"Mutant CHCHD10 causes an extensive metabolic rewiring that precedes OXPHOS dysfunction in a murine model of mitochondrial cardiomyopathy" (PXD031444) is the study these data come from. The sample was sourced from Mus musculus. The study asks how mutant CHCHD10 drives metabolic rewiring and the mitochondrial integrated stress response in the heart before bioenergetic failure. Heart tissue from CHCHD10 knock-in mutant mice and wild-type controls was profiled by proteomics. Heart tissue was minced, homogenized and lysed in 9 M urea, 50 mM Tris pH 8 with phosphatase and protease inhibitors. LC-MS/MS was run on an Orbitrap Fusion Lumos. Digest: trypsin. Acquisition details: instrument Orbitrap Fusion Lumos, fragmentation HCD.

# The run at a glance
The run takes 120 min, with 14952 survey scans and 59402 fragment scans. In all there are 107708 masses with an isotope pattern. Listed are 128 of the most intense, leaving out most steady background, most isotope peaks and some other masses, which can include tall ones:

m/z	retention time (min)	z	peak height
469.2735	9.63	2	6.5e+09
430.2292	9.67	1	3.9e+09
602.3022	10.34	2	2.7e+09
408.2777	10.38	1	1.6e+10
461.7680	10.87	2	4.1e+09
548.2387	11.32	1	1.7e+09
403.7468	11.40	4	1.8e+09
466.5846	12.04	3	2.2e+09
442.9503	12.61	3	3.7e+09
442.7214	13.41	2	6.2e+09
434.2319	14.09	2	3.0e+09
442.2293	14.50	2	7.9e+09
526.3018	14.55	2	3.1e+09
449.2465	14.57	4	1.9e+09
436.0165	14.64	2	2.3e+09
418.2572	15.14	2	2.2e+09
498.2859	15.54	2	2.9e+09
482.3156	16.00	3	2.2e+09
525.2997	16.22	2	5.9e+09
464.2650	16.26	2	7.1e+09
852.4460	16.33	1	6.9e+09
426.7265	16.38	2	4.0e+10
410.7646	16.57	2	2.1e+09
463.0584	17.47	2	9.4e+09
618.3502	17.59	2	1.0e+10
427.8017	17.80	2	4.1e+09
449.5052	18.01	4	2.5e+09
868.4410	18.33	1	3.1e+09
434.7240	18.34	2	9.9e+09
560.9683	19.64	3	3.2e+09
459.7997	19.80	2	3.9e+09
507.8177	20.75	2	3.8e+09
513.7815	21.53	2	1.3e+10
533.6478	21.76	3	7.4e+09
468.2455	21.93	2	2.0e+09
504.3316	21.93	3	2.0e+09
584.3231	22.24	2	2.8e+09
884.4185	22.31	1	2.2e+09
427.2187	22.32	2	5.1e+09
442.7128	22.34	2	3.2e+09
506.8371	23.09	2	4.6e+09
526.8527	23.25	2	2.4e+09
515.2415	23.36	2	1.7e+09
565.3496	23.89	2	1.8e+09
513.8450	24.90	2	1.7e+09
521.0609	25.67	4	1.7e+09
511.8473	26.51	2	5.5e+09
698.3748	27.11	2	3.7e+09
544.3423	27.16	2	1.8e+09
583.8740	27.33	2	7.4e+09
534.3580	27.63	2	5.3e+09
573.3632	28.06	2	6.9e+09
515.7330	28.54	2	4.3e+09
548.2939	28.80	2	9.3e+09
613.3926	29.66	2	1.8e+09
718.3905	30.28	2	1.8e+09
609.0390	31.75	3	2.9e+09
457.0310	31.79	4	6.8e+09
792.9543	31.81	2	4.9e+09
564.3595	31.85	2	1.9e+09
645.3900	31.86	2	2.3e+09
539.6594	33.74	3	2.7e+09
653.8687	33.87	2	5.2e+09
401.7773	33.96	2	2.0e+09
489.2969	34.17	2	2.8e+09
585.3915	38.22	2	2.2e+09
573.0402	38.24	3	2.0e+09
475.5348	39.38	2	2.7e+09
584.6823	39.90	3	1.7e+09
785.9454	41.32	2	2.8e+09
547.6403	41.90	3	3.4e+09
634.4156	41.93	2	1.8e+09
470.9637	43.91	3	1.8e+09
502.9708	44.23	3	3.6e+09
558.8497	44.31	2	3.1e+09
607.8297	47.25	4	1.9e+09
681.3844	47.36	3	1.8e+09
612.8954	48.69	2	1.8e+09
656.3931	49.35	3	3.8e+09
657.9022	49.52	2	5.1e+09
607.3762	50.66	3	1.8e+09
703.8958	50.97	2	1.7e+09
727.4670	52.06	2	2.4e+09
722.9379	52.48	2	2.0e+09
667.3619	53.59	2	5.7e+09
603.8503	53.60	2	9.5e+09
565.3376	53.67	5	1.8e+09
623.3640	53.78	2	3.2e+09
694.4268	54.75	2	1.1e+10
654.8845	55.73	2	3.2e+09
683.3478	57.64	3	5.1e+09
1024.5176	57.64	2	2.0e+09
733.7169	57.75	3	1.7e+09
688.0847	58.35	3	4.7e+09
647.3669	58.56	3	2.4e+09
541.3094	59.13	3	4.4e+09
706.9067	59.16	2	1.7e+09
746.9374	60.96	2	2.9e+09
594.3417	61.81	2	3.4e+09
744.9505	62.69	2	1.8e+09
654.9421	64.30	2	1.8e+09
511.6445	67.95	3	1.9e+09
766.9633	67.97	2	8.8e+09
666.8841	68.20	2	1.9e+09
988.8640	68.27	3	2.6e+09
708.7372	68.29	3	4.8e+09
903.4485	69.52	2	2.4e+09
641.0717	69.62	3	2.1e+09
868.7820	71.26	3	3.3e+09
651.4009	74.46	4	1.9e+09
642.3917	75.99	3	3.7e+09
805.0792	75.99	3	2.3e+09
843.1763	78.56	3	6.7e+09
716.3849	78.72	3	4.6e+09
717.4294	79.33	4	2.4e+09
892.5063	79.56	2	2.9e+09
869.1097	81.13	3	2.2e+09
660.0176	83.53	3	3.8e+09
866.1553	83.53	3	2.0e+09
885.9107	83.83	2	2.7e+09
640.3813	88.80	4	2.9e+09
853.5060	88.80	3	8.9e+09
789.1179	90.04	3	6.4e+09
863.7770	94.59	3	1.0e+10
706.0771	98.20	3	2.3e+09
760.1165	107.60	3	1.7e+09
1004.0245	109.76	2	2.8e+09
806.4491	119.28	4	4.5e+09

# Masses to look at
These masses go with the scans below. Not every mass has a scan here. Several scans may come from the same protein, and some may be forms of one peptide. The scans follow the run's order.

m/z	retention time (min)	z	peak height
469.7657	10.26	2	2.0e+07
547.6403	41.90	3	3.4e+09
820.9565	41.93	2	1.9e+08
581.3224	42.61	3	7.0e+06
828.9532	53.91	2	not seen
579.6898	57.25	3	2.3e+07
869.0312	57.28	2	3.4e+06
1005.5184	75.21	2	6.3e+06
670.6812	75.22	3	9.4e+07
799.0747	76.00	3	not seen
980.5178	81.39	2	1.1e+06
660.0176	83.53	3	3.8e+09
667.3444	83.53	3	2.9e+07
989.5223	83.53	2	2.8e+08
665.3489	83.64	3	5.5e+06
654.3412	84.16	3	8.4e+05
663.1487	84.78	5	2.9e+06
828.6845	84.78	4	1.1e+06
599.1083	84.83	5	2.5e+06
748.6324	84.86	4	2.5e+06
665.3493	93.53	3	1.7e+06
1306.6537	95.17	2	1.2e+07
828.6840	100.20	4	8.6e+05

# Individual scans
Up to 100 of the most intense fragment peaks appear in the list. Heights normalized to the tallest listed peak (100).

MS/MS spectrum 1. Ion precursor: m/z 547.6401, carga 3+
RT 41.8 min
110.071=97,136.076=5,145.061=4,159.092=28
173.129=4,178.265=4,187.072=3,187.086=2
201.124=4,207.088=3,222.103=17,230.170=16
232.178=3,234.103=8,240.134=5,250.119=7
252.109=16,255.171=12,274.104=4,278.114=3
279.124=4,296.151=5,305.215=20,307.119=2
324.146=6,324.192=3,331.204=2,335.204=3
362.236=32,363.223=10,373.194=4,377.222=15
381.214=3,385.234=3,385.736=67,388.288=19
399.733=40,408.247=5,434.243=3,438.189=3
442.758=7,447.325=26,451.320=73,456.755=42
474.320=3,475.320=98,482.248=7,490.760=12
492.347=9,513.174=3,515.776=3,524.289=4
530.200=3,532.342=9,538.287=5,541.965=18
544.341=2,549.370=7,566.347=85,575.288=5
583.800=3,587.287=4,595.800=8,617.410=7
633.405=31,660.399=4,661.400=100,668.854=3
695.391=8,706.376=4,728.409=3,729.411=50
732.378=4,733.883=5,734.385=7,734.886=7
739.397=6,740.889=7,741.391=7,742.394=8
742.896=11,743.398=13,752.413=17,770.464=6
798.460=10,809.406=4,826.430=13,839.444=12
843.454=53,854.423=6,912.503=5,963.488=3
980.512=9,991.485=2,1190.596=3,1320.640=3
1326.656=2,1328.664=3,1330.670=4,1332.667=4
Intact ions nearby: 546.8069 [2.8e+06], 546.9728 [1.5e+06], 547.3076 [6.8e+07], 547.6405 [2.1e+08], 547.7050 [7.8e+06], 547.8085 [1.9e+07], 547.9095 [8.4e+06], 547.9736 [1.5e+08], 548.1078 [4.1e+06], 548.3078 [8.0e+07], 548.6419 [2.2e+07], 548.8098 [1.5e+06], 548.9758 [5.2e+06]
Interpretation: [TMTpro]-GIWHNYDK[TMTpro]
Certainty: 99%
From: Creatine kinase S-type, mitochondrial (Ckmt2, Q6P8J7)
Fragment assignments: y1 = 451.320; y2 = 566.347; y3 = 729.411; y4 = 843.454; y5 = 980.512; y5^2+ = 490.760; y6^2+ = 583.800; b1 = 362.236; b2 = 475.320; b3 = 661.400; b4 = 798.460; b4^2+ = 399.733; b5 = 912.503; b5^2+ = 456.755; b6^2+ = 538.287; b7 = 1190.596; b7^2+ = 595.800; y4-NH3 = 826.430; y5-NH3 = 963.488; y5-NH3^2+ = 482.248; y6-NH3^2+ = 575.288; b7-NH3^2+ = 587.287; a2 = 447.325; a3 = 633.405; a4 = 770.464; precursor-NH3^3+ = 541.965; internal-NY-CO = 250.119; internal-HN = 252.109; internal-NY = 278.114; internal-WH-CO = 296.151; internal-WH = 324.146; internal-WHN = 438.189; internal-HNYD = 530.200; imm H = 110.071; imm Y = 136.076; imm W = 159.092; tag ion = 305.215

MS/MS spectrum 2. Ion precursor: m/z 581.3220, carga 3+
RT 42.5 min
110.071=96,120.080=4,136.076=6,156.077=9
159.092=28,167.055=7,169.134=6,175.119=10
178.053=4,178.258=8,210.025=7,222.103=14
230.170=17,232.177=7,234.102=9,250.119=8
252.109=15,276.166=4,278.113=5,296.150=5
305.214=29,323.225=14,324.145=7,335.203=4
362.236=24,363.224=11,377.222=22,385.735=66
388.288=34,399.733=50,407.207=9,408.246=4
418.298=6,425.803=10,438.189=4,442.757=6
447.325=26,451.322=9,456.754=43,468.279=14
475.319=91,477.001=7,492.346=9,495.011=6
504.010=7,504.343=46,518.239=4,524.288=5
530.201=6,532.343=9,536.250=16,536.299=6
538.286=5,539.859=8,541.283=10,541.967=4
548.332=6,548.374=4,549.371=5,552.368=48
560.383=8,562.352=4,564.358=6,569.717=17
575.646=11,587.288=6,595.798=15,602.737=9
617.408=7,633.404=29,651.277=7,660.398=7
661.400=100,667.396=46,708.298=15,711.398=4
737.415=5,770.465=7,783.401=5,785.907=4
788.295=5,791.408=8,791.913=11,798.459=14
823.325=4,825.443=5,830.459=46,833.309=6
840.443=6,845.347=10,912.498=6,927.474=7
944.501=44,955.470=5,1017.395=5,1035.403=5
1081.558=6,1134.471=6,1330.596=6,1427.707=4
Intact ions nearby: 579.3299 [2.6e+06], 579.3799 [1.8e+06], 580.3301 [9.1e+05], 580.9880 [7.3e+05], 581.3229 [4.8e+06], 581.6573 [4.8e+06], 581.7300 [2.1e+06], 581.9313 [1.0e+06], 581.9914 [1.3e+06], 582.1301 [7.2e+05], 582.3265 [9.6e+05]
Relative to scan 1, the neutral mass is about 101.05 Da heavier. Recurring here: scan 1's b2, b3, b4, b4^2+, b5, b5^2+, b6^2+ and b7^2+. Shifted by that mass: that scan's y1 to 552.368 (y2 here), y2 to 667.396 (y3 here), y3 to 830.459 (y4 here), y4 to 944.501 (y5 here), y5 to 1081.558 (y6 here).
Interpretation: [TMTpro]-GIWHNYDK[TMTpro]T
Certainty: 99%
From: Creatine kinase S-type, mitochondrial (Ckmt2, Q6P8J7)
Fragment assignments: y2 = 552.368; y3 = 667.396; y4 = 830.459; y5 = 944.501; y6 = 1081.558; y6^2+ = 541.283; b1 = 362.236; b2 = 475.319; b3 = 661.400; b4 = 798.459; b4^2+ = 399.733; b5 = 912.498; b5^2+ = 456.754; b6^2+ = 538.286; b7^2+ = 595.798; y5-NH3 = 927.474; b7-NH3^2+ = 587.288; a2 = 447.325; a3 = 633.404; a4 = 770.465; precursor-NH3^3+ = 575.646; internal-NY-CO = 250.119; internal-HN = 252.109; internal-NY = 278.113; internal-WH-CO = 296.150; internal-WH = 324.145; internal-WHN = 438.189; internal-HNYD = 530.201; internal-YDK[TMTpro] = 711.398; internal-NYDK[TMTpro] = 825.443; imm H = 110.071; imm Y = 136.076; imm W = 159.092; tag ion = 305.214

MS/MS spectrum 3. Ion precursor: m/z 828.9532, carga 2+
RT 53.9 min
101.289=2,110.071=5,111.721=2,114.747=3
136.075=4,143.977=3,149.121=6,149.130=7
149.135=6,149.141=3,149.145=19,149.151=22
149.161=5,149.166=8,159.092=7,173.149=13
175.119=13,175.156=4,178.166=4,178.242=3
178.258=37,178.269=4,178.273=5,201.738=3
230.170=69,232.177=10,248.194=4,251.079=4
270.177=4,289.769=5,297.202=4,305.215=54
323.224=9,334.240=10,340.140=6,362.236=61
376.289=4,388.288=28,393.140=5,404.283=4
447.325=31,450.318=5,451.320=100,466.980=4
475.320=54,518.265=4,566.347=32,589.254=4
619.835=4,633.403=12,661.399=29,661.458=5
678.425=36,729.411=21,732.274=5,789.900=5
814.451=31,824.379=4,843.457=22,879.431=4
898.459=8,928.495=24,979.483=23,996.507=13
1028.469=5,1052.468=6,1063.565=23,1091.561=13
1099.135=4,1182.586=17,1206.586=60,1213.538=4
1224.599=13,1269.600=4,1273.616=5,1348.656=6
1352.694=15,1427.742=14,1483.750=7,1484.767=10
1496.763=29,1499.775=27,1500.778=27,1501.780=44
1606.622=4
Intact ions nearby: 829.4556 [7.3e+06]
Compared with scan 1, this peptide measures about 15.99 Da heavier. Recurring here: scan 1's b1, b2, b3, y1, y2, y3 and y4. Moved by the same mass: scan 1's b4 to 814.451, b5 to 928.495, b7 to 1206.586, y5 to 996.507.
Interpretation: [TMTpro]-GIWH[Oxidation]NYDK[TMTpro]
Certainty: 90%
From: Creatine kinase S-type, mitochondrial (Ckmt2, Q6P8J7)
Fragment assignments: y1 = 451.320; y2 = 566.347; y3 = 729.411; y4 = 843.457; y5 = 996.507; y6 = 1182.586; b1 = 362.236; b2 = 475.320; b3 = 661.399; b4 = 814.451; b5 = 928.495; b6 = 1091.561; b7 = 1206.586; y5-NH3 = 979.483; a1 = 334.240; a2 = 447.325; a3 = 633.403; a6 = 1063.565; internal-WH[Oxidation] = 340.140; internal-NYD = 393.140; imm H = 110.071; imm Y = 136.075; imm W = 159.092; tag ion = 305.215

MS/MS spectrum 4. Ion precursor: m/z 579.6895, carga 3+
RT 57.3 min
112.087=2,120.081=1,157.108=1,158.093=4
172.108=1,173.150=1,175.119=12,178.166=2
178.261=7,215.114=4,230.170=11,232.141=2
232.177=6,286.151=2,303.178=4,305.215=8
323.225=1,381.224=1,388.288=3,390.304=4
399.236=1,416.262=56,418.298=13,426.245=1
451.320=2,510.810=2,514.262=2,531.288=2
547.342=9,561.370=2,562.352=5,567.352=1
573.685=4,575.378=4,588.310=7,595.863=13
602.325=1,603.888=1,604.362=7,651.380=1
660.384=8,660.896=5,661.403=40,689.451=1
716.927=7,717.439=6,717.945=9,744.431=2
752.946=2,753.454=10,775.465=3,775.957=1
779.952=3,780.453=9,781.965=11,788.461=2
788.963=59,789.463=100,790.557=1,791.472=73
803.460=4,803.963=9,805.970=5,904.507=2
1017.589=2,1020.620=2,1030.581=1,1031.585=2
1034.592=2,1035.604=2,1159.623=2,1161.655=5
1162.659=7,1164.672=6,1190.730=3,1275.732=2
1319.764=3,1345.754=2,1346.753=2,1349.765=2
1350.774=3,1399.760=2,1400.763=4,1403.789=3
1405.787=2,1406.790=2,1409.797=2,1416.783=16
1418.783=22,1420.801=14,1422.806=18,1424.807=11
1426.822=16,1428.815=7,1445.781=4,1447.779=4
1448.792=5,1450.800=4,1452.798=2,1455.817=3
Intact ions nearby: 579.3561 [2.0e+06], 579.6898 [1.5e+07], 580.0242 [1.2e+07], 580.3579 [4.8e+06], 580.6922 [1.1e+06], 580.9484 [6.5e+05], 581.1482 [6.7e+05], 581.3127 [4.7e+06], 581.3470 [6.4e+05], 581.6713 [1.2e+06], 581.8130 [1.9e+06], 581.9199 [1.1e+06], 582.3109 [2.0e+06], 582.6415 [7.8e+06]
Interpretation: [TMTpro]-LEGLK[TMTpro]GDLAGR
Certainty: 99%
From: Creatine kinase S-type, mitochondrial (Ckmt2, Q6P8J7)
Fragment assignments: y1 = 175.119; y2 = 232.141; y3 = 303.178; y4 = 416.262; y5 = 531.288; y6 = 588.310; y7 = 1020.620; y7^2+ = 510.810; y8^2+ = 567.352; y9^2+ = 595.863; y10 = 1319.764; y10^2+ = 660.384; b1 = 418.298; b2 = 547.342; b3 = 604.362; b5^2+ = 575.378; b6^2+ = 603.888; b7^2+ = 661.403; b8^2+ = 717.945; y1-H2O = 157.108; y1-NH3 = 158.093; y2-NH3 = 215.114; y3-NH3 = 286.151; y4-NH3 = 399.236; y5-NH3 = 514.262; y10-H2O^2+ = 651.380; a1 = 390.304; precursor-H2O^3+ = 573.685; imm R-NH3 = 112.087; tag ion = 305.215

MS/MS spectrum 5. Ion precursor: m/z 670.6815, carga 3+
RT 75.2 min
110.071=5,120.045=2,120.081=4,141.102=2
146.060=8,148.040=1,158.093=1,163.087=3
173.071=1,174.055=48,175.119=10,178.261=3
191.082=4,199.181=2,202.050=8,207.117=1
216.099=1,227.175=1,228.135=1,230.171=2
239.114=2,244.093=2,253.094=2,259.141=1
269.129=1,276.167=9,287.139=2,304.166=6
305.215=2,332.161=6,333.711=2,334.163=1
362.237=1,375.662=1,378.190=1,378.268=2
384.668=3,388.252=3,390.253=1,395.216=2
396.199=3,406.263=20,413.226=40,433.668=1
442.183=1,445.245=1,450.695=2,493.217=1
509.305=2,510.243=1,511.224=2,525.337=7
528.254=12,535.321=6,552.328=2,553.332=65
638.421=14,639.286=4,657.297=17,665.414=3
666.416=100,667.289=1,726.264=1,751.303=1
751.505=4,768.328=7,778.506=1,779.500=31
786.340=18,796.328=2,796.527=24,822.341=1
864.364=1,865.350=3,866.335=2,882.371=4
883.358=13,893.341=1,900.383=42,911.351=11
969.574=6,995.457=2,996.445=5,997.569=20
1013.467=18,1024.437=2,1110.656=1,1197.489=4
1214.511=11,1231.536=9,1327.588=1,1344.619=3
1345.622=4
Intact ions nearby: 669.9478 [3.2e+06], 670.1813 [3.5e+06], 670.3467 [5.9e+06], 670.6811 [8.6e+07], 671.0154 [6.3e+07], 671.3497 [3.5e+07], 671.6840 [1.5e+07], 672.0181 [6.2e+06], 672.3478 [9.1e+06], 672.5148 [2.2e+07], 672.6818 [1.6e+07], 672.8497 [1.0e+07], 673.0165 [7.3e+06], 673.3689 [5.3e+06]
Interpretation: [TMTpro]-TFLIW[Dioxidation]INEEDHTR
Certainty: 90%
From: Creatine kinase S-type, mitochondrial (Ckmt2, Q6P8J7)
Fragment assignments: y1 = 175.119; y2 = 276.167; y3 = 413.226; y3^2+ = 207.117; y4 = 528.254; y5 = 657.297; y6 = 786.340; y7 = 900.383; y7^2+ = 450.695; y8 = 1013.467; y9 = 1231.536; y10 = 1344.619; b1 = 406.263; b2 = 553.332; b3 = 666.416; b4 = 779.500; b5 = 997.569; b6 = 1110.656; y1-NH3 = 158.093; y2-NH3 = 259.141; y3-H2O = 395.216; y3-NH3 = 396.199; y4-H2O = 510.243; y4-NH3 = 511.224; y5-H2O = 639.286; y6-H2O = 768.328; y6-H2O^2+ = 384.668; y7-H2O = 882.371; y7-NH3 = 883.358; y7-NH3^2+ = 442.183; y8-H2O = 995.457; y8-NH3 = 996.445; y9-NH3 = 1214.511; y10-NH3 = 1327.588; b2-H2O = 535.321; a1 = 378.268; a2 = 525.337; a3 = 638.421; a4 = 751.505; a5 = 969.574; internal-LI-CO = 199.181; internal-NE-CO = 216.099; internal-LI = 227.175; internal-IN = 228.135; internal-HT = 239.114; internal-NE = 244.093; internal-DH = 253.094; internal-IW[Dioxidation]-CO = 304.166; internal-IW[Dioxidation] = 332.161; internal-LIW[Dioxidation] = 445.245; imm H = 110.071; imm F = 120.081; tag ion = 305.215; y10 isotope = 1345.622

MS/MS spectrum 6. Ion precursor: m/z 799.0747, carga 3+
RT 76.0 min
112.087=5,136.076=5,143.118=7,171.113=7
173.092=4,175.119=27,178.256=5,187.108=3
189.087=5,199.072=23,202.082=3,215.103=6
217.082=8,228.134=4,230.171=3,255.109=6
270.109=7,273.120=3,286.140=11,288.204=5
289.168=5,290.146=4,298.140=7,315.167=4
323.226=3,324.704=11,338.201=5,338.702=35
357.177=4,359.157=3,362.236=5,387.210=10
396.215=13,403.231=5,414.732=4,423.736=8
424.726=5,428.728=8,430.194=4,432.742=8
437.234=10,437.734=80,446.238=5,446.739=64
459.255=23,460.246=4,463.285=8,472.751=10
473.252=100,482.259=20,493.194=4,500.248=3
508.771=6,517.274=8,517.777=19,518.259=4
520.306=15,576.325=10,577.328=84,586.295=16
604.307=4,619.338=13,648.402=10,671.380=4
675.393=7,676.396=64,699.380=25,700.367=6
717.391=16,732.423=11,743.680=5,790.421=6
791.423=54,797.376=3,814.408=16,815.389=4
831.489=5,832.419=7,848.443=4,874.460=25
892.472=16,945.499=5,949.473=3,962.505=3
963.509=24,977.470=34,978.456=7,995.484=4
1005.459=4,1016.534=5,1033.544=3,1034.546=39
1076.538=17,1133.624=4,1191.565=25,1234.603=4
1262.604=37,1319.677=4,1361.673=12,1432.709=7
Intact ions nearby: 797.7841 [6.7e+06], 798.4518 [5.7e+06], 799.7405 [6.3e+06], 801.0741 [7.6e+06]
Interpretation: unidentified

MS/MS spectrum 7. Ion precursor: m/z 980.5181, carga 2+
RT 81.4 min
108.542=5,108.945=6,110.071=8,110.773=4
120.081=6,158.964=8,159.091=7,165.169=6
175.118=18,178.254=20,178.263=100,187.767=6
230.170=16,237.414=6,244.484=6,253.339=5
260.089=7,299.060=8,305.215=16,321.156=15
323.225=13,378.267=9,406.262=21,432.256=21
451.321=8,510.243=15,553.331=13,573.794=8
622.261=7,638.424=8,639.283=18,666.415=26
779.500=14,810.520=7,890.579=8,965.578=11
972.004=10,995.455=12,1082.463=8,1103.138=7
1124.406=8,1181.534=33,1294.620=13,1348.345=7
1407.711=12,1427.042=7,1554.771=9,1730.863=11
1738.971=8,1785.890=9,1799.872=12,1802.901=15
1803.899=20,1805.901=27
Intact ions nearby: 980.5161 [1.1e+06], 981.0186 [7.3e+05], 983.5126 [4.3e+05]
Relative to scan 5, this peptide measures about 50.00 Da lighter. The peaks in common include that scan's b1, b2, b3, b4 and y1. Moved by the same mass: scan 5's y9 to 1181.534, y10 to 1294.620.
Interpretation: [TMTpro]-TFLIWINEED[Dehydrated]HTR
Certainty: 55%
Other possibilities: [TMTpro]-TFLIWINEEDHT[Dehydrated]R [30%]
From: Creatine kinase S-type, mitochondrial (Ckmt2, Q6P8J7)
Fragment assignments (top candidate): y1 = 175.118; y4 = 510.243; y5 = 639.283; y8 = 995.455; y9 = 1181.534; y10 = 1294.620; y11 = 1407.711; y12 = 1554.771; b1 = 406.262; b2 = 553.331; b3 = 666.415; b4 = 779.500; b5 = 965.578; y5-NH3 = 622.261; a1 = 378.267; a3 = 638.424; precursor-NH3^2+ = 972.004; imm H = 110.071; imm F = 120.081; imm W = 159.091; tag ion = 305.215

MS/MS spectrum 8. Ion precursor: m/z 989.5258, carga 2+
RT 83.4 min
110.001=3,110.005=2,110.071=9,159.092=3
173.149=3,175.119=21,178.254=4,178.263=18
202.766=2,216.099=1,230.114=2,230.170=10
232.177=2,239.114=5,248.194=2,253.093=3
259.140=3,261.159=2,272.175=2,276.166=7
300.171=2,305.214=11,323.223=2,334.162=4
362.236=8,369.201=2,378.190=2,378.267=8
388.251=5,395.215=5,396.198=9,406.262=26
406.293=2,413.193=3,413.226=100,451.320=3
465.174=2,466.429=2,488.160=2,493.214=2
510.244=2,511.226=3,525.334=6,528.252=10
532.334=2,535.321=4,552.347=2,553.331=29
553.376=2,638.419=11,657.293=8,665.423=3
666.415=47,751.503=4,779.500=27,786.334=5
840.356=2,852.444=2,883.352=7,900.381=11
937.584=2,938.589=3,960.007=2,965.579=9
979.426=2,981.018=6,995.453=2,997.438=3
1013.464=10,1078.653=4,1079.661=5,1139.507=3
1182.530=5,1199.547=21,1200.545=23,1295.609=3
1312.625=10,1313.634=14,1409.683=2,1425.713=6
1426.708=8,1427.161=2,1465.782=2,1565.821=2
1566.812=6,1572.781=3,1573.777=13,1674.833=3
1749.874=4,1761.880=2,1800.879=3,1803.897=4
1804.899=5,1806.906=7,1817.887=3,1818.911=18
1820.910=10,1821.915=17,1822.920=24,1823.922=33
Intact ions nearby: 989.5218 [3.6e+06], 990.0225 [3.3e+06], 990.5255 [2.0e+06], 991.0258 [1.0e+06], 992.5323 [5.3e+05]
Compared with scan 5, the neutral mass is about 31.99 Da lighter. Recurring here: scan 5's y1, y2, y3, y4, y5, y6, y7 and y8. Shifted by that mass: scan 5's b5 to 965.579, b6 to 1078.653, y9 to 1199.547, y10 to 1312.625.
Interpretation: [TMTpro]-TFLIWINEEDHTR
Certainty: 99%
From: Creatine kinase S-type, mitochondrial (Ckmt2, Q6P8J7)
Fragment assignments: y1 = 175.119; y2 = 276.166; y3 = 413.226; y4 = 528.252; y5 = 657.293; y6 = 786.334; y7 = 900.381; y8 = 1013.464; y9 = 1199.547; y10 = 1312.625; y11 = 1425.713; y12 = 1572.781; b1 = 406.262; b2 = 553.331; b3 = 666.415; b4 = 779.500; b5 = 965.579; b6 = 1078.653; b10 = 1565.821; y2-NH3 = 259.140; y3-H2O = 395.215; y3-NH3 = 396.198; y4-H2O = 510.244; y4-NH3 = 511.226; y7-NH3 = 883.352; y8-H2O = 995.453; y10-NH3 = 1295.609; b2-H2O = 535.321; a1 = 378.267; a2 = 525.334; a3 = 638.419; a4 = 751.503; a5 = 937.584; internal-HT = 239.114; internal-DH = 253.093; internal-FL = 261.159; internal-IW-CO = 272.175; internal-IW = 300.171; internal-NEED = 488.160; imm H = 110.071; imm W = 159.092; tag ion = 305.214; y9 isotope = 1200.545; y10 isotope = 1313.634; y11 isotope = 1426.708

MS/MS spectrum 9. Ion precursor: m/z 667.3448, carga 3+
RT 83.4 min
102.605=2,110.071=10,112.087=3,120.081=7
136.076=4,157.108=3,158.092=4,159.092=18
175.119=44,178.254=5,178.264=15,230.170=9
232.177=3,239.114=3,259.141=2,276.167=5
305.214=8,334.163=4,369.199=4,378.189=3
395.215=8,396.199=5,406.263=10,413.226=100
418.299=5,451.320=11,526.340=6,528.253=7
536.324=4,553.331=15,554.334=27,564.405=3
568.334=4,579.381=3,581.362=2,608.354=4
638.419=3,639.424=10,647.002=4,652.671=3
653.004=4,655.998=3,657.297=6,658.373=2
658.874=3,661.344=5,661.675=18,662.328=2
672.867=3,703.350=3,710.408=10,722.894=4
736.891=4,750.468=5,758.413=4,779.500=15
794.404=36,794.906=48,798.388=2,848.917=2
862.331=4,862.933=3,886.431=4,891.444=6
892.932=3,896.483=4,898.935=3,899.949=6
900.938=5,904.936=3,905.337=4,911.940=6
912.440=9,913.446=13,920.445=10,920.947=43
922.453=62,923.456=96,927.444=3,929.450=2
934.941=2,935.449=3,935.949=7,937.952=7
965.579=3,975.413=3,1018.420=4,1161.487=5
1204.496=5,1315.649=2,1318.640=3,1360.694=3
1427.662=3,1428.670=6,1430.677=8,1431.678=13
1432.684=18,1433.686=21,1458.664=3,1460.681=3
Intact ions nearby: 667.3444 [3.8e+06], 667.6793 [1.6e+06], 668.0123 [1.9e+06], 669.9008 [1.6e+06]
Against scan 8, the neutral mass is about 21.98 Da heavier. The peaks in common include scan 8's b2, b4, b5, y1, y2, y3, y4 and y5.
Interpretation: [TMTpro]-TFLIWINEEDHTR with a sodium ion in place of a proton (+21.982 Da); the site is not settled
Certainty: 90%
From: Creatine kinase S-type, mitochondrial (Ckmt2, Q6P8J7)
Fragment assignments: y1 = 175.119; y2 = 276.167; y3 = 413.226; y4 = 528.253; y5 = 657.297; b1 = 406.263; b2 = 553.331; b4 = 779.500; b5 = 965.579; b11^2+ = 862.933; y1-H2O = 157.108; y1-NH3 = 158.092; y2-NH3 = 259.141; y3-H2O = 395.215; y3-NH3 = 396.199; y7-NH3 = 905.337; y8-NH3 = 1018.420; y9-NH3 = 1204.496; y11-NH3 = 1430.677; b12-NH3^2+ = 904.936; a3 = 638.419; precursor-H2O^3+ = 661.344; precursor-NH3^3+ = 661.675; internal-LIWI = 526.340; imm H = 110.071; imm R-NH3 = 112.087; imm F = 120.081; imm W = 159.092; tag ion = 305.214; y11-NH3 isotope = 1431.678; y11-NH3 2nd isotope = 1432.684; y11-NH3 3rd isotope = 1433.686

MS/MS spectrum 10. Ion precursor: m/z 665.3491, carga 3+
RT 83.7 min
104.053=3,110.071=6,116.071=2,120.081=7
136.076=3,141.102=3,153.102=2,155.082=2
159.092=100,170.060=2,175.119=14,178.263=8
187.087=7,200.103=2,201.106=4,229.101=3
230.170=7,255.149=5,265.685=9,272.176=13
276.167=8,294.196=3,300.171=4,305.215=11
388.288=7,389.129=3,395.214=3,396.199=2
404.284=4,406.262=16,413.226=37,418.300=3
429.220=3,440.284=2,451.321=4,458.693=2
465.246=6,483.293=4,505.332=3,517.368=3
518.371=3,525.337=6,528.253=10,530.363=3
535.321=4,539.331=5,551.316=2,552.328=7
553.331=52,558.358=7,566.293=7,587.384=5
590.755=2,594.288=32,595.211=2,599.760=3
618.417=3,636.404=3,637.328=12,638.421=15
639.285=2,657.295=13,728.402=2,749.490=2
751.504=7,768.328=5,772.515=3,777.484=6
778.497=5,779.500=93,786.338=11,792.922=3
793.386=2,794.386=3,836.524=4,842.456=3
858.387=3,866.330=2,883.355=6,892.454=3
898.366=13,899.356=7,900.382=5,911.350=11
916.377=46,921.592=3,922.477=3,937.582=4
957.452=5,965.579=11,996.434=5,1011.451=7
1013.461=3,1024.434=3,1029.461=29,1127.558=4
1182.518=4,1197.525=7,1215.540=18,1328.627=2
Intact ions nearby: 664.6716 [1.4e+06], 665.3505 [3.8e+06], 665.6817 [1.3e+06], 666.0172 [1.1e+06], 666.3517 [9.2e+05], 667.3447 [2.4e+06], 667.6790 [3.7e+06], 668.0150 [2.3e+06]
Interpretation: no confident match

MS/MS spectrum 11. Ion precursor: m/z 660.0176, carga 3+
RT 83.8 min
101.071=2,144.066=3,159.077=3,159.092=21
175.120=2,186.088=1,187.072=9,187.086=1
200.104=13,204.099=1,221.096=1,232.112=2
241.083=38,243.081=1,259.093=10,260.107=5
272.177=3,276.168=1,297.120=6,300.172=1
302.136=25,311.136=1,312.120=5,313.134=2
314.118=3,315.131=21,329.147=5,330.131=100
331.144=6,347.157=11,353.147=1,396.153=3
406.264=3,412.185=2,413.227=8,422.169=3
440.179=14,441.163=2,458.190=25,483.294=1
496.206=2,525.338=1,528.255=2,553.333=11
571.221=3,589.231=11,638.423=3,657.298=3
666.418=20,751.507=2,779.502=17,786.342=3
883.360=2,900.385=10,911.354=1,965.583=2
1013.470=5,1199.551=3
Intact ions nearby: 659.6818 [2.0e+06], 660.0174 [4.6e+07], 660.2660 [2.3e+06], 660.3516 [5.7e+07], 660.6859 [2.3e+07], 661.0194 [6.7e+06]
Same neutral mass as scan 8, at another charge and at about the same time. Shared peaks include scan 8's y2, y3, y4, y5, y6, y7, y8 and y9.
Interpretation: [TMTpro]-TFLIWINEEDHTR
Certainty: 99%
From: Creatine kinase S-type, mitochondrial (Ckmt2, Q6P8J7)
Fragment assignments: y1 = 175.120; y2 = 276.168; y3 = 413.227; y4 = 528.255; y5 = 657.298; y6 = 786.342; y7 = 900.385; y8 = 1013.470; y9 = 1199.551; b1 = 406.264; b2 = 553.333; b3 = 666.418; b4 = 779.502; b5 = 965.583; y7-NH3 = 883.360; a2 = 525.338; a3 = 638.423; a4 = 751.507; imm W = 159.092

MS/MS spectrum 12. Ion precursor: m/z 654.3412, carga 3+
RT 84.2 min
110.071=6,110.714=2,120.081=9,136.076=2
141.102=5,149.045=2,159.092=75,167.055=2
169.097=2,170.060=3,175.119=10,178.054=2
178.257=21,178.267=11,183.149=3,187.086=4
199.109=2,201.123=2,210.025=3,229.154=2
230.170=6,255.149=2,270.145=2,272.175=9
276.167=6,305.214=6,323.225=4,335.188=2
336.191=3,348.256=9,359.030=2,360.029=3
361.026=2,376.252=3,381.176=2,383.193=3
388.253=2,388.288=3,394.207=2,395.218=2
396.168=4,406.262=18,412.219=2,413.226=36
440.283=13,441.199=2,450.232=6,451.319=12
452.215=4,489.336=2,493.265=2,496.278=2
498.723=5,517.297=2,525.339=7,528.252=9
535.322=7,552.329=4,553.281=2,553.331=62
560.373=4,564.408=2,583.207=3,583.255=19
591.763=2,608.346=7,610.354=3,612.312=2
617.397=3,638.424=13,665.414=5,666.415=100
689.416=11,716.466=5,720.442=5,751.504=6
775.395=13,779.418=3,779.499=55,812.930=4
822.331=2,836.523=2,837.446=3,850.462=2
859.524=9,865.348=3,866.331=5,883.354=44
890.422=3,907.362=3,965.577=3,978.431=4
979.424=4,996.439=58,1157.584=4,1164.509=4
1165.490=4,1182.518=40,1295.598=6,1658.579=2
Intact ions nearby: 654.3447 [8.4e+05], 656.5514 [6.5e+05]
Relative to scan 11, the neutral mass is about 17.03 Da lighter. The peaks in common include that scan's b2, b3, b4, b5, y1, y2, y3 and y4. Moved by the same mass: that scan's y7 to 883.354, y8 to 996.439, y9 to 1182.518.
Interpretation: [TMTpro]-TFLIWIN[Ammonia-loss]EEDHTR
Certainty: 70%
From: Creatine kinase S-type, mitochondrial (Ckmt2, Q6P8J7), if the peptide is right
Fragment assignments: y1 = 175.119; y2 = 276.167; y3 = 413.226; y4 = 528.252; y7 = 883.354; y8 = 996.439; y8^2+ = 498.723; y9 = 1182.518; y9^2+ = 591.763; y10 = 1295.598; b1 = 406.262; b2 = 553.331; b3 = 666.415; b4 = 779.499; b5 = 965.577; y3-H2O = 395.218; y7-H2O = 865.348; y7-NH3 = 866.331; y8-H2O = 978.431; y9-H2O = 1164.509; y9-NH3 = 1165.490; y9-NH3^2+ = 583.255; b2-H2O = 535.322; a2 = 525.339; a3 = 638.424; a4 = 751.504; imm H = 110.071; imm F = 120.081; imm W = 159.092; tag ion = 305.214

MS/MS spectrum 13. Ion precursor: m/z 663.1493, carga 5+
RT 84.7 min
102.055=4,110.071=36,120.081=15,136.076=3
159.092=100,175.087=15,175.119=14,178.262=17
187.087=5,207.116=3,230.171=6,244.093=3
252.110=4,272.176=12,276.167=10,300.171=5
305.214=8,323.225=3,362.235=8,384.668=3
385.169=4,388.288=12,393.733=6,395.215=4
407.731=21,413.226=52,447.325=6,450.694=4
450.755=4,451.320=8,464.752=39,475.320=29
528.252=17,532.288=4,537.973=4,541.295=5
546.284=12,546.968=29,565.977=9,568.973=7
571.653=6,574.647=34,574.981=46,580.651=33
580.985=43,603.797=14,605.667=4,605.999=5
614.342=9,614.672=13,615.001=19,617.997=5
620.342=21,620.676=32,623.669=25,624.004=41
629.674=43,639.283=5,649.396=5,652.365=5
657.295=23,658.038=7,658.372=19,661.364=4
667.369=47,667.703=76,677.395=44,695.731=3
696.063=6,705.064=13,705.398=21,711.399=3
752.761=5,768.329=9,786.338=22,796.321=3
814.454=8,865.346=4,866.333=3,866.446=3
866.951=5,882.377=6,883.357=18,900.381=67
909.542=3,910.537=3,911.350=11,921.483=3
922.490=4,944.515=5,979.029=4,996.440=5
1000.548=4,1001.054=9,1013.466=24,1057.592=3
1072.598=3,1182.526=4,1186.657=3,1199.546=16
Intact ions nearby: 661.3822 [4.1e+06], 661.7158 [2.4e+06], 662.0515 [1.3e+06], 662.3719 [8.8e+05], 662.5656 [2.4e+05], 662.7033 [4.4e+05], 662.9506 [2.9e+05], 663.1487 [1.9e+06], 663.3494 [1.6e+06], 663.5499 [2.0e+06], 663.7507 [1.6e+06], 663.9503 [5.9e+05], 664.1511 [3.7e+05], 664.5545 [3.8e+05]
Relative to scan 3, this peptide measures about 1654.82 Da heavier. Recurring here: that scan's b1, b2 and b4.
Interpretation: [TMTpro]-GIW[Oxidation]HNYDK[TMTpro]TFLIWINEEDHTR
Certainty: 90%
From: Creatine kinase S-type, mitochondrial (Ckmt2, Q6P8J7)
Fragment assignments: y1 = 175.119; y2 = 276.167; y3 = 413.226; y3^2+ = 207.116; y4 = 528.252; y5 = 657.295; y6 = 786.338; y7 = 900.381; y7^2+ = 450.694; y8 = 1013.466; y9 = 1199.546; b1 = 362.235; b2 = 475.320; b3 = 677.395; b4 = 814.454; b4^2+ = 407.731; b5^2+ = 464.752; b6^2+ = 546.284; b7^2+ = 603.797; b8^3+ = 546.968; b9^3+ = 580.651; b10^3+ = 629.674; b11^2+ = 1000.548; b11^3+ = 667.369; b12^3+ = 705.064; y3-H2O = 395.215; y5-H2O = 639.283; y6-H2O = 768.329; y6-H2O^2+ = 384.668; y7-H2O = 882.377; y7-NH3 = 883.357; y8-NH3 = 996.440; y9-NH3 = 1182.526; a2 = 447.325; a3 = 649.396; internal-NE = 244.093; internal-HN = 252.110; internal-IW-CO = 272.176; internal-IW = 300.171; internal-YDK[TMTpro] = 711.399; imm E = 102.055; imm H = 110.071; imm F = 120.081; imm Y = 136.076; imm W = 159.092; tag ion = 305.214; b9^3+ isotope = 580.985; b11^3+ isotope = 667.703; b12^3+ isotope = 705.398; b11^2+ isotope = 1001.054

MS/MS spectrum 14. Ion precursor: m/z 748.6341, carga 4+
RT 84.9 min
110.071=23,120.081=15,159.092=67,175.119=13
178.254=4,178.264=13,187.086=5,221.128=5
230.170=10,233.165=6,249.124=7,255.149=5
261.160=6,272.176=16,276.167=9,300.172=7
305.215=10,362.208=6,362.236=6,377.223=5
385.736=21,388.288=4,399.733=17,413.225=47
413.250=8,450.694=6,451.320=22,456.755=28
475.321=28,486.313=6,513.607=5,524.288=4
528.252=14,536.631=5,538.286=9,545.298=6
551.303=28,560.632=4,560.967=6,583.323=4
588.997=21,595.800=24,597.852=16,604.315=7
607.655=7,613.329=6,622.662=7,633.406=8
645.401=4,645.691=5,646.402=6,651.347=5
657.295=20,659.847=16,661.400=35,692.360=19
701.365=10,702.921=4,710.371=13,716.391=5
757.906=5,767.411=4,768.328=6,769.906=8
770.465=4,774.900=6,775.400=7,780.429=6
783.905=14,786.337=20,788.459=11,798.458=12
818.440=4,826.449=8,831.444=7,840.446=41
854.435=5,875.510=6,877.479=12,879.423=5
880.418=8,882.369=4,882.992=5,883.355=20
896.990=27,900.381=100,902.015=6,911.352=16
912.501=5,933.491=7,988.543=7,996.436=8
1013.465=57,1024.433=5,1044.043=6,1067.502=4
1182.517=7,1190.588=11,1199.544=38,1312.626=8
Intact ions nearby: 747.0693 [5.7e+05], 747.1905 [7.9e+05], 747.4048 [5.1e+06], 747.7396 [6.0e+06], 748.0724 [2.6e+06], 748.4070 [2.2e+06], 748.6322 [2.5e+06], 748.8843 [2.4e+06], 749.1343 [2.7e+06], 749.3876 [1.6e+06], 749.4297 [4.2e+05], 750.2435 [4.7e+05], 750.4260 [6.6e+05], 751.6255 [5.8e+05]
Compared with scan 13, the neutral mass is about 320.20 Da lighter. The peaks in common include scan 13's y3, y4, y5, y6, y7, y7^2+, y8 and y9. Shifted by that mass, divided by the ion's charge: that scan's b11^2+ to 840.446, b11^3+ to 560.632.
Interpretation: GIWHNYDK[TMTpro]TFLIWINEEDHTR
Certainty: 99%
From: Creatine kinase S-type, mitochondrial (Ckmt2, Q6P8J7)
Fragment assignments: y1 = 175.119; y2 = 276.167; y3 = 413.225; y4 = 528.252; y5 = 657.295; y6 = 786.337; y7 = 900.381; y7^2+ = 450.694; y8 = 1013.465; y9 = 1199.544; y10 = 1312.626; b8^2+ = 659.847; b9^2+ = 710.371; b10^2+ = 783.905; b11^2+ = 840.446; b11^3+ = 560.632; b12^2+ = 896.990; y6-H2O = 768.328; y7-H2O = 882.369; y7-NH3 = 883.355; y8-NH3 = 996.436; y9-NH3 = 1182.517; b9-H2O^2+ = 701.365; b10-H2O^2+ = 774.900; b11-H2O^2+ = 831.444; internal-TF-CO = 221.128; internal-FL-CO = 233.165; internal-TF = 249.124; internal-FL = 261.160; internal-IW-CO = 272.176; internal-IW = 300.172; internal-TFL = 362.208; imm H = 110.071; imm F = 120.081; imm W = 159.092; tag ion = 305.215; b11^3+ isotope = 560.967; b10-H2O^2+ isotope = 775.400

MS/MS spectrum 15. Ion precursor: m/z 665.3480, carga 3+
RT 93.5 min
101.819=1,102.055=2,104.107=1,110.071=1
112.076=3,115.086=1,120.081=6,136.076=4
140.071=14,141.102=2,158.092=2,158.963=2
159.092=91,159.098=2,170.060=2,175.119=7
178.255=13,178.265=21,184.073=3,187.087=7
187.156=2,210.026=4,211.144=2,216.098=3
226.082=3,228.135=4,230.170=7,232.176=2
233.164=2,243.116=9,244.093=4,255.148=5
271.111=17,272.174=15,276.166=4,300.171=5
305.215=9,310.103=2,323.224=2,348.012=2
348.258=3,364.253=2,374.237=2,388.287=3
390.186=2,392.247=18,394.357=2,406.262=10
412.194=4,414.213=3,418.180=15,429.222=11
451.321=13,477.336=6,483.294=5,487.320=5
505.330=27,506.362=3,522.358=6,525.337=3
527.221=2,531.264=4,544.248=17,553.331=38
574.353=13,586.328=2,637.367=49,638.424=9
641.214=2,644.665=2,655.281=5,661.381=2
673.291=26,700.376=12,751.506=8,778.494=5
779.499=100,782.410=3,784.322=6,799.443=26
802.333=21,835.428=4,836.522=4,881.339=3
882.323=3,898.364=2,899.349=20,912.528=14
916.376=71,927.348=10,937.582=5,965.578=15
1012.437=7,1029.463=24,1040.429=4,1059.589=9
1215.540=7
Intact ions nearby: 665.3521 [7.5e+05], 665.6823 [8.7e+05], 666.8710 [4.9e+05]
Relative to scan 8, the neutral mass is about 15.99 Da heavier. Shared peaks include scan 8's b1, b2, b4, b5, y1 and y2. Moved by the same mass: that scan's y3 to 429.222, y4 to 544.248, y5 to 673.291, y6 to 802.333, y7 to 916.376.
Interpretation: [TMTpro]-TFLIWINEEDH[Oxidation]TR
Certainty: 90%
From: Creatine kinase S-type, mitochondrial (Ckmt2, Q6P8J7)
Fragment assignments: y1 = 175.119; y2 = 276.166; y3 = 429.222; y4 = 544.248; y5 = 673.291; y6 = 802.333; y7 = 916.376; y8 = 1029.463; y9 = 1215.540; b1 = 406.262; b2 = 553.331; b4 = 779.499; b5 = 965.578; y1-NH3 = 158.092; y3-NH3 = 412.194; y4-NH3 = 527.221; y5-H2O = 655.281; y6-H2O = 784.322; y7-H2O = 898.364; y7-NH3 = 899.349; y8-NH3 = 1012.437; a2 = 525.337; a3 = 638.424; a4 = 751.506; a5 = 937.582; internal-NE-CO = 216.098; internal-NE-H2O = 226.082; internal-IN = 228.135; internal-NE = 244.093; internal-IW-CO = 272.174; internal-IW = 300.171; internal-WIN = 414.213; imm E = 102.055; imm H = 110.071; imm F = 120.081; imm W = 159.092; tag ion = 305.215

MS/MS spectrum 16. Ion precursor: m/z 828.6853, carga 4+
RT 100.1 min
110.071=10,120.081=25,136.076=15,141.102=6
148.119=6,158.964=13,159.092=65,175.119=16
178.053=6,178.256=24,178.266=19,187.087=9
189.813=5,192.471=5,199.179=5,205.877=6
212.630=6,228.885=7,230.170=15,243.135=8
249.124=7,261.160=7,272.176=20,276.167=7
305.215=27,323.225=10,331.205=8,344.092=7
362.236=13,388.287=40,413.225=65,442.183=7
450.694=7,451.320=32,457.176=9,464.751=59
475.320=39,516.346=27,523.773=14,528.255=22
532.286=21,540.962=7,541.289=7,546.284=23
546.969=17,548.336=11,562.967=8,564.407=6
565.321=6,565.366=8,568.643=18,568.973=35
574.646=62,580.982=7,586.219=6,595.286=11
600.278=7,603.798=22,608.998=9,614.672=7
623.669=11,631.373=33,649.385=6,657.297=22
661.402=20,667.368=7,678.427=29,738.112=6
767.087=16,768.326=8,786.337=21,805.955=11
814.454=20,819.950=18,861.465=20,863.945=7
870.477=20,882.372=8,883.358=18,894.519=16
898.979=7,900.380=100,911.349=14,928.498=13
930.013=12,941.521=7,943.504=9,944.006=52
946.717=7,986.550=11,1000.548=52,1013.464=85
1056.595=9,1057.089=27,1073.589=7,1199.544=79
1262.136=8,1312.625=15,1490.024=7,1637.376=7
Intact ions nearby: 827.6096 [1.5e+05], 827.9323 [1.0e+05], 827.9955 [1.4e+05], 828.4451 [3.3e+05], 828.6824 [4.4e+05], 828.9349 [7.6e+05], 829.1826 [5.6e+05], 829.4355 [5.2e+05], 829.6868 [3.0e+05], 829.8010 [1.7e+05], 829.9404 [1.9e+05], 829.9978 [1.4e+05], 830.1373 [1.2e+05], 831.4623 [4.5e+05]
The same neutral mass as scan 13, in a different charge state, but 15 min later. A modification may sit on another residue here, which would move the fragments between the two sites. The peaks in common include that scan's y3, y4, y5, y6, y7, y7^2+, y8 and y9.
Interpretation: [TMTpro]-GIWH[Oxidation]NYDK[TMTpro]TFLIWINEEDHTR
Certainty: 90%
From: Creatine kinase S-type, mitochondrial (Ckmt2, Q6P8J7)
Fragment assignments: y1 = 175.119; y2 = 276.167; y3 = 413.225; y4 = 528.255; y5 = 657.297; y6 = 786.337; y7 = 900.380; y7^2+ = 450.694; y8 = 1013.464; y9 = 1199.544; y9^2+ = 600.278; y10 = 1312.625; b1 = 362.236; b2 = 475.320; b3 = 661.402; b4 = 814.454; b5 = 928.498; b5^2+ = 464.751; b6^2+ = 546.284; b7^2+ = 603.798; b8^2+ = 819.950; b8^3+ = 546.969; b9^2+ = 870.477; b10^2+ = 944.006; b11^2+ = 1000.548; b11^3+ = 667.368; b12^2+ = 1057.089; b13^3+ = 767.087; y6-H2O = 768.326; y7-H2O = 882.372; y7-NH3 = 883.358; y7-NH3^2+ = 442.183; b7-NH3^2+ = 595.286; b9-H2O^2+ = 861.465; internal-TF = 249.124; internal-FL = 261.160; internal-DK[TMTpro] = 548.336; internal-DK[TMTpro]T-H2O = 631.373; internal-DK[TMTpro]T = 649.385; imm H = 110.071; imm F = 120.081; imm Y = 136.076; imm W = 159.092; tag ion = 305.215

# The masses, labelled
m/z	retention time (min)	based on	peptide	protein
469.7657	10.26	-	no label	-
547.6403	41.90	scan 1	[TMTpro]-GIWHNYDK[TMTpro]	Ckmt2
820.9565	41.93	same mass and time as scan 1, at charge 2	[TMTpro]-GIWHNYDK[TMTpro]	Ckmt2
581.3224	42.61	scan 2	[TMTpro]-GIWHNYDK[TMTpro]T	Ckmt2
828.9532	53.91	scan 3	[TMTpro]-GIWH[Oxidation]NYDK[TMTpro]	Ckmt2
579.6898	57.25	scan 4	[TMTpro]-LEGLK[TMTpro]GDLAGR	Ckmt2
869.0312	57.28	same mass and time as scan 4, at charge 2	[TMTpro]-LEGLK[TMTpro]GDLAGR	Ckmt2
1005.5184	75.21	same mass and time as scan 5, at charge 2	[TMTpro]-TFLIW[Dioxidation]INEEDHTR	Ckmt2
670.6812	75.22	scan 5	[TMTpro]-TFLIW[Dioxidation]INEEDHTR	Ckmt2
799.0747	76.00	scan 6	no label	-
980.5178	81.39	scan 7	[TMTpro]-TFLIWINEED[Dehydrated]HTR (site uncertain)	Ckmt2
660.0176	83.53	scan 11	[TMTpro]-TFLIWINEEDHTR	Ckmt2
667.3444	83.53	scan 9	[TMTpro]-TFLIWINEEDHTR + a sodium ion in place of a proton (+21.982 Da) (site open)	Ckmt2
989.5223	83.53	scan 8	[TMTpro]-TFLIWINEEDHTR	Ckmt2
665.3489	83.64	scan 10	no label	-
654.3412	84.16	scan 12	[TMTpro]-TFLIWIN[Ammonia-loss]EEDHTR (uncertain)	Ckmt2, if the peptide is right
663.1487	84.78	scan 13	[TMTpro]-GIW[Oxidation]HNYDK[TMTpro]TFLIWINEEDHTR	Ckmt2
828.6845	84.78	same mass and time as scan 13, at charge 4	[TMTpro]-GIW[Oxidation]HNYDK[TMTpro]TFLIWINEEDHTR	Ckmt2
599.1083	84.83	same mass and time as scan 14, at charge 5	GIWHNYDK[TMTpro]TFLIWINEEDHTR	Ckmt2
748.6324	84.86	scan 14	GIWHNYDK[TMTpro]TFLIWINEEDHTR	Ckmt2
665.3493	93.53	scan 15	[TMTpro]-TFLIWINEEDH[Oxidation]TR	Ckmt2
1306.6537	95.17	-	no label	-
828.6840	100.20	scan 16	[TMTpro]-GIWH[Oxidation]NYDK[TMTpro]TFLIWINEEDHTR	Ckmt2

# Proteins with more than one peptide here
- Scans 1, 2, 3, 4, 5, 7, 8, 9, 11, 13, 14, 15 and 16: 5 peptides of Creatine kinase S-type, mitochondrial (Ckmt2, Q6P8J7). These scans cover residues 196-206 and 250-270 of its 419 residues. Scan 12 may belong here too.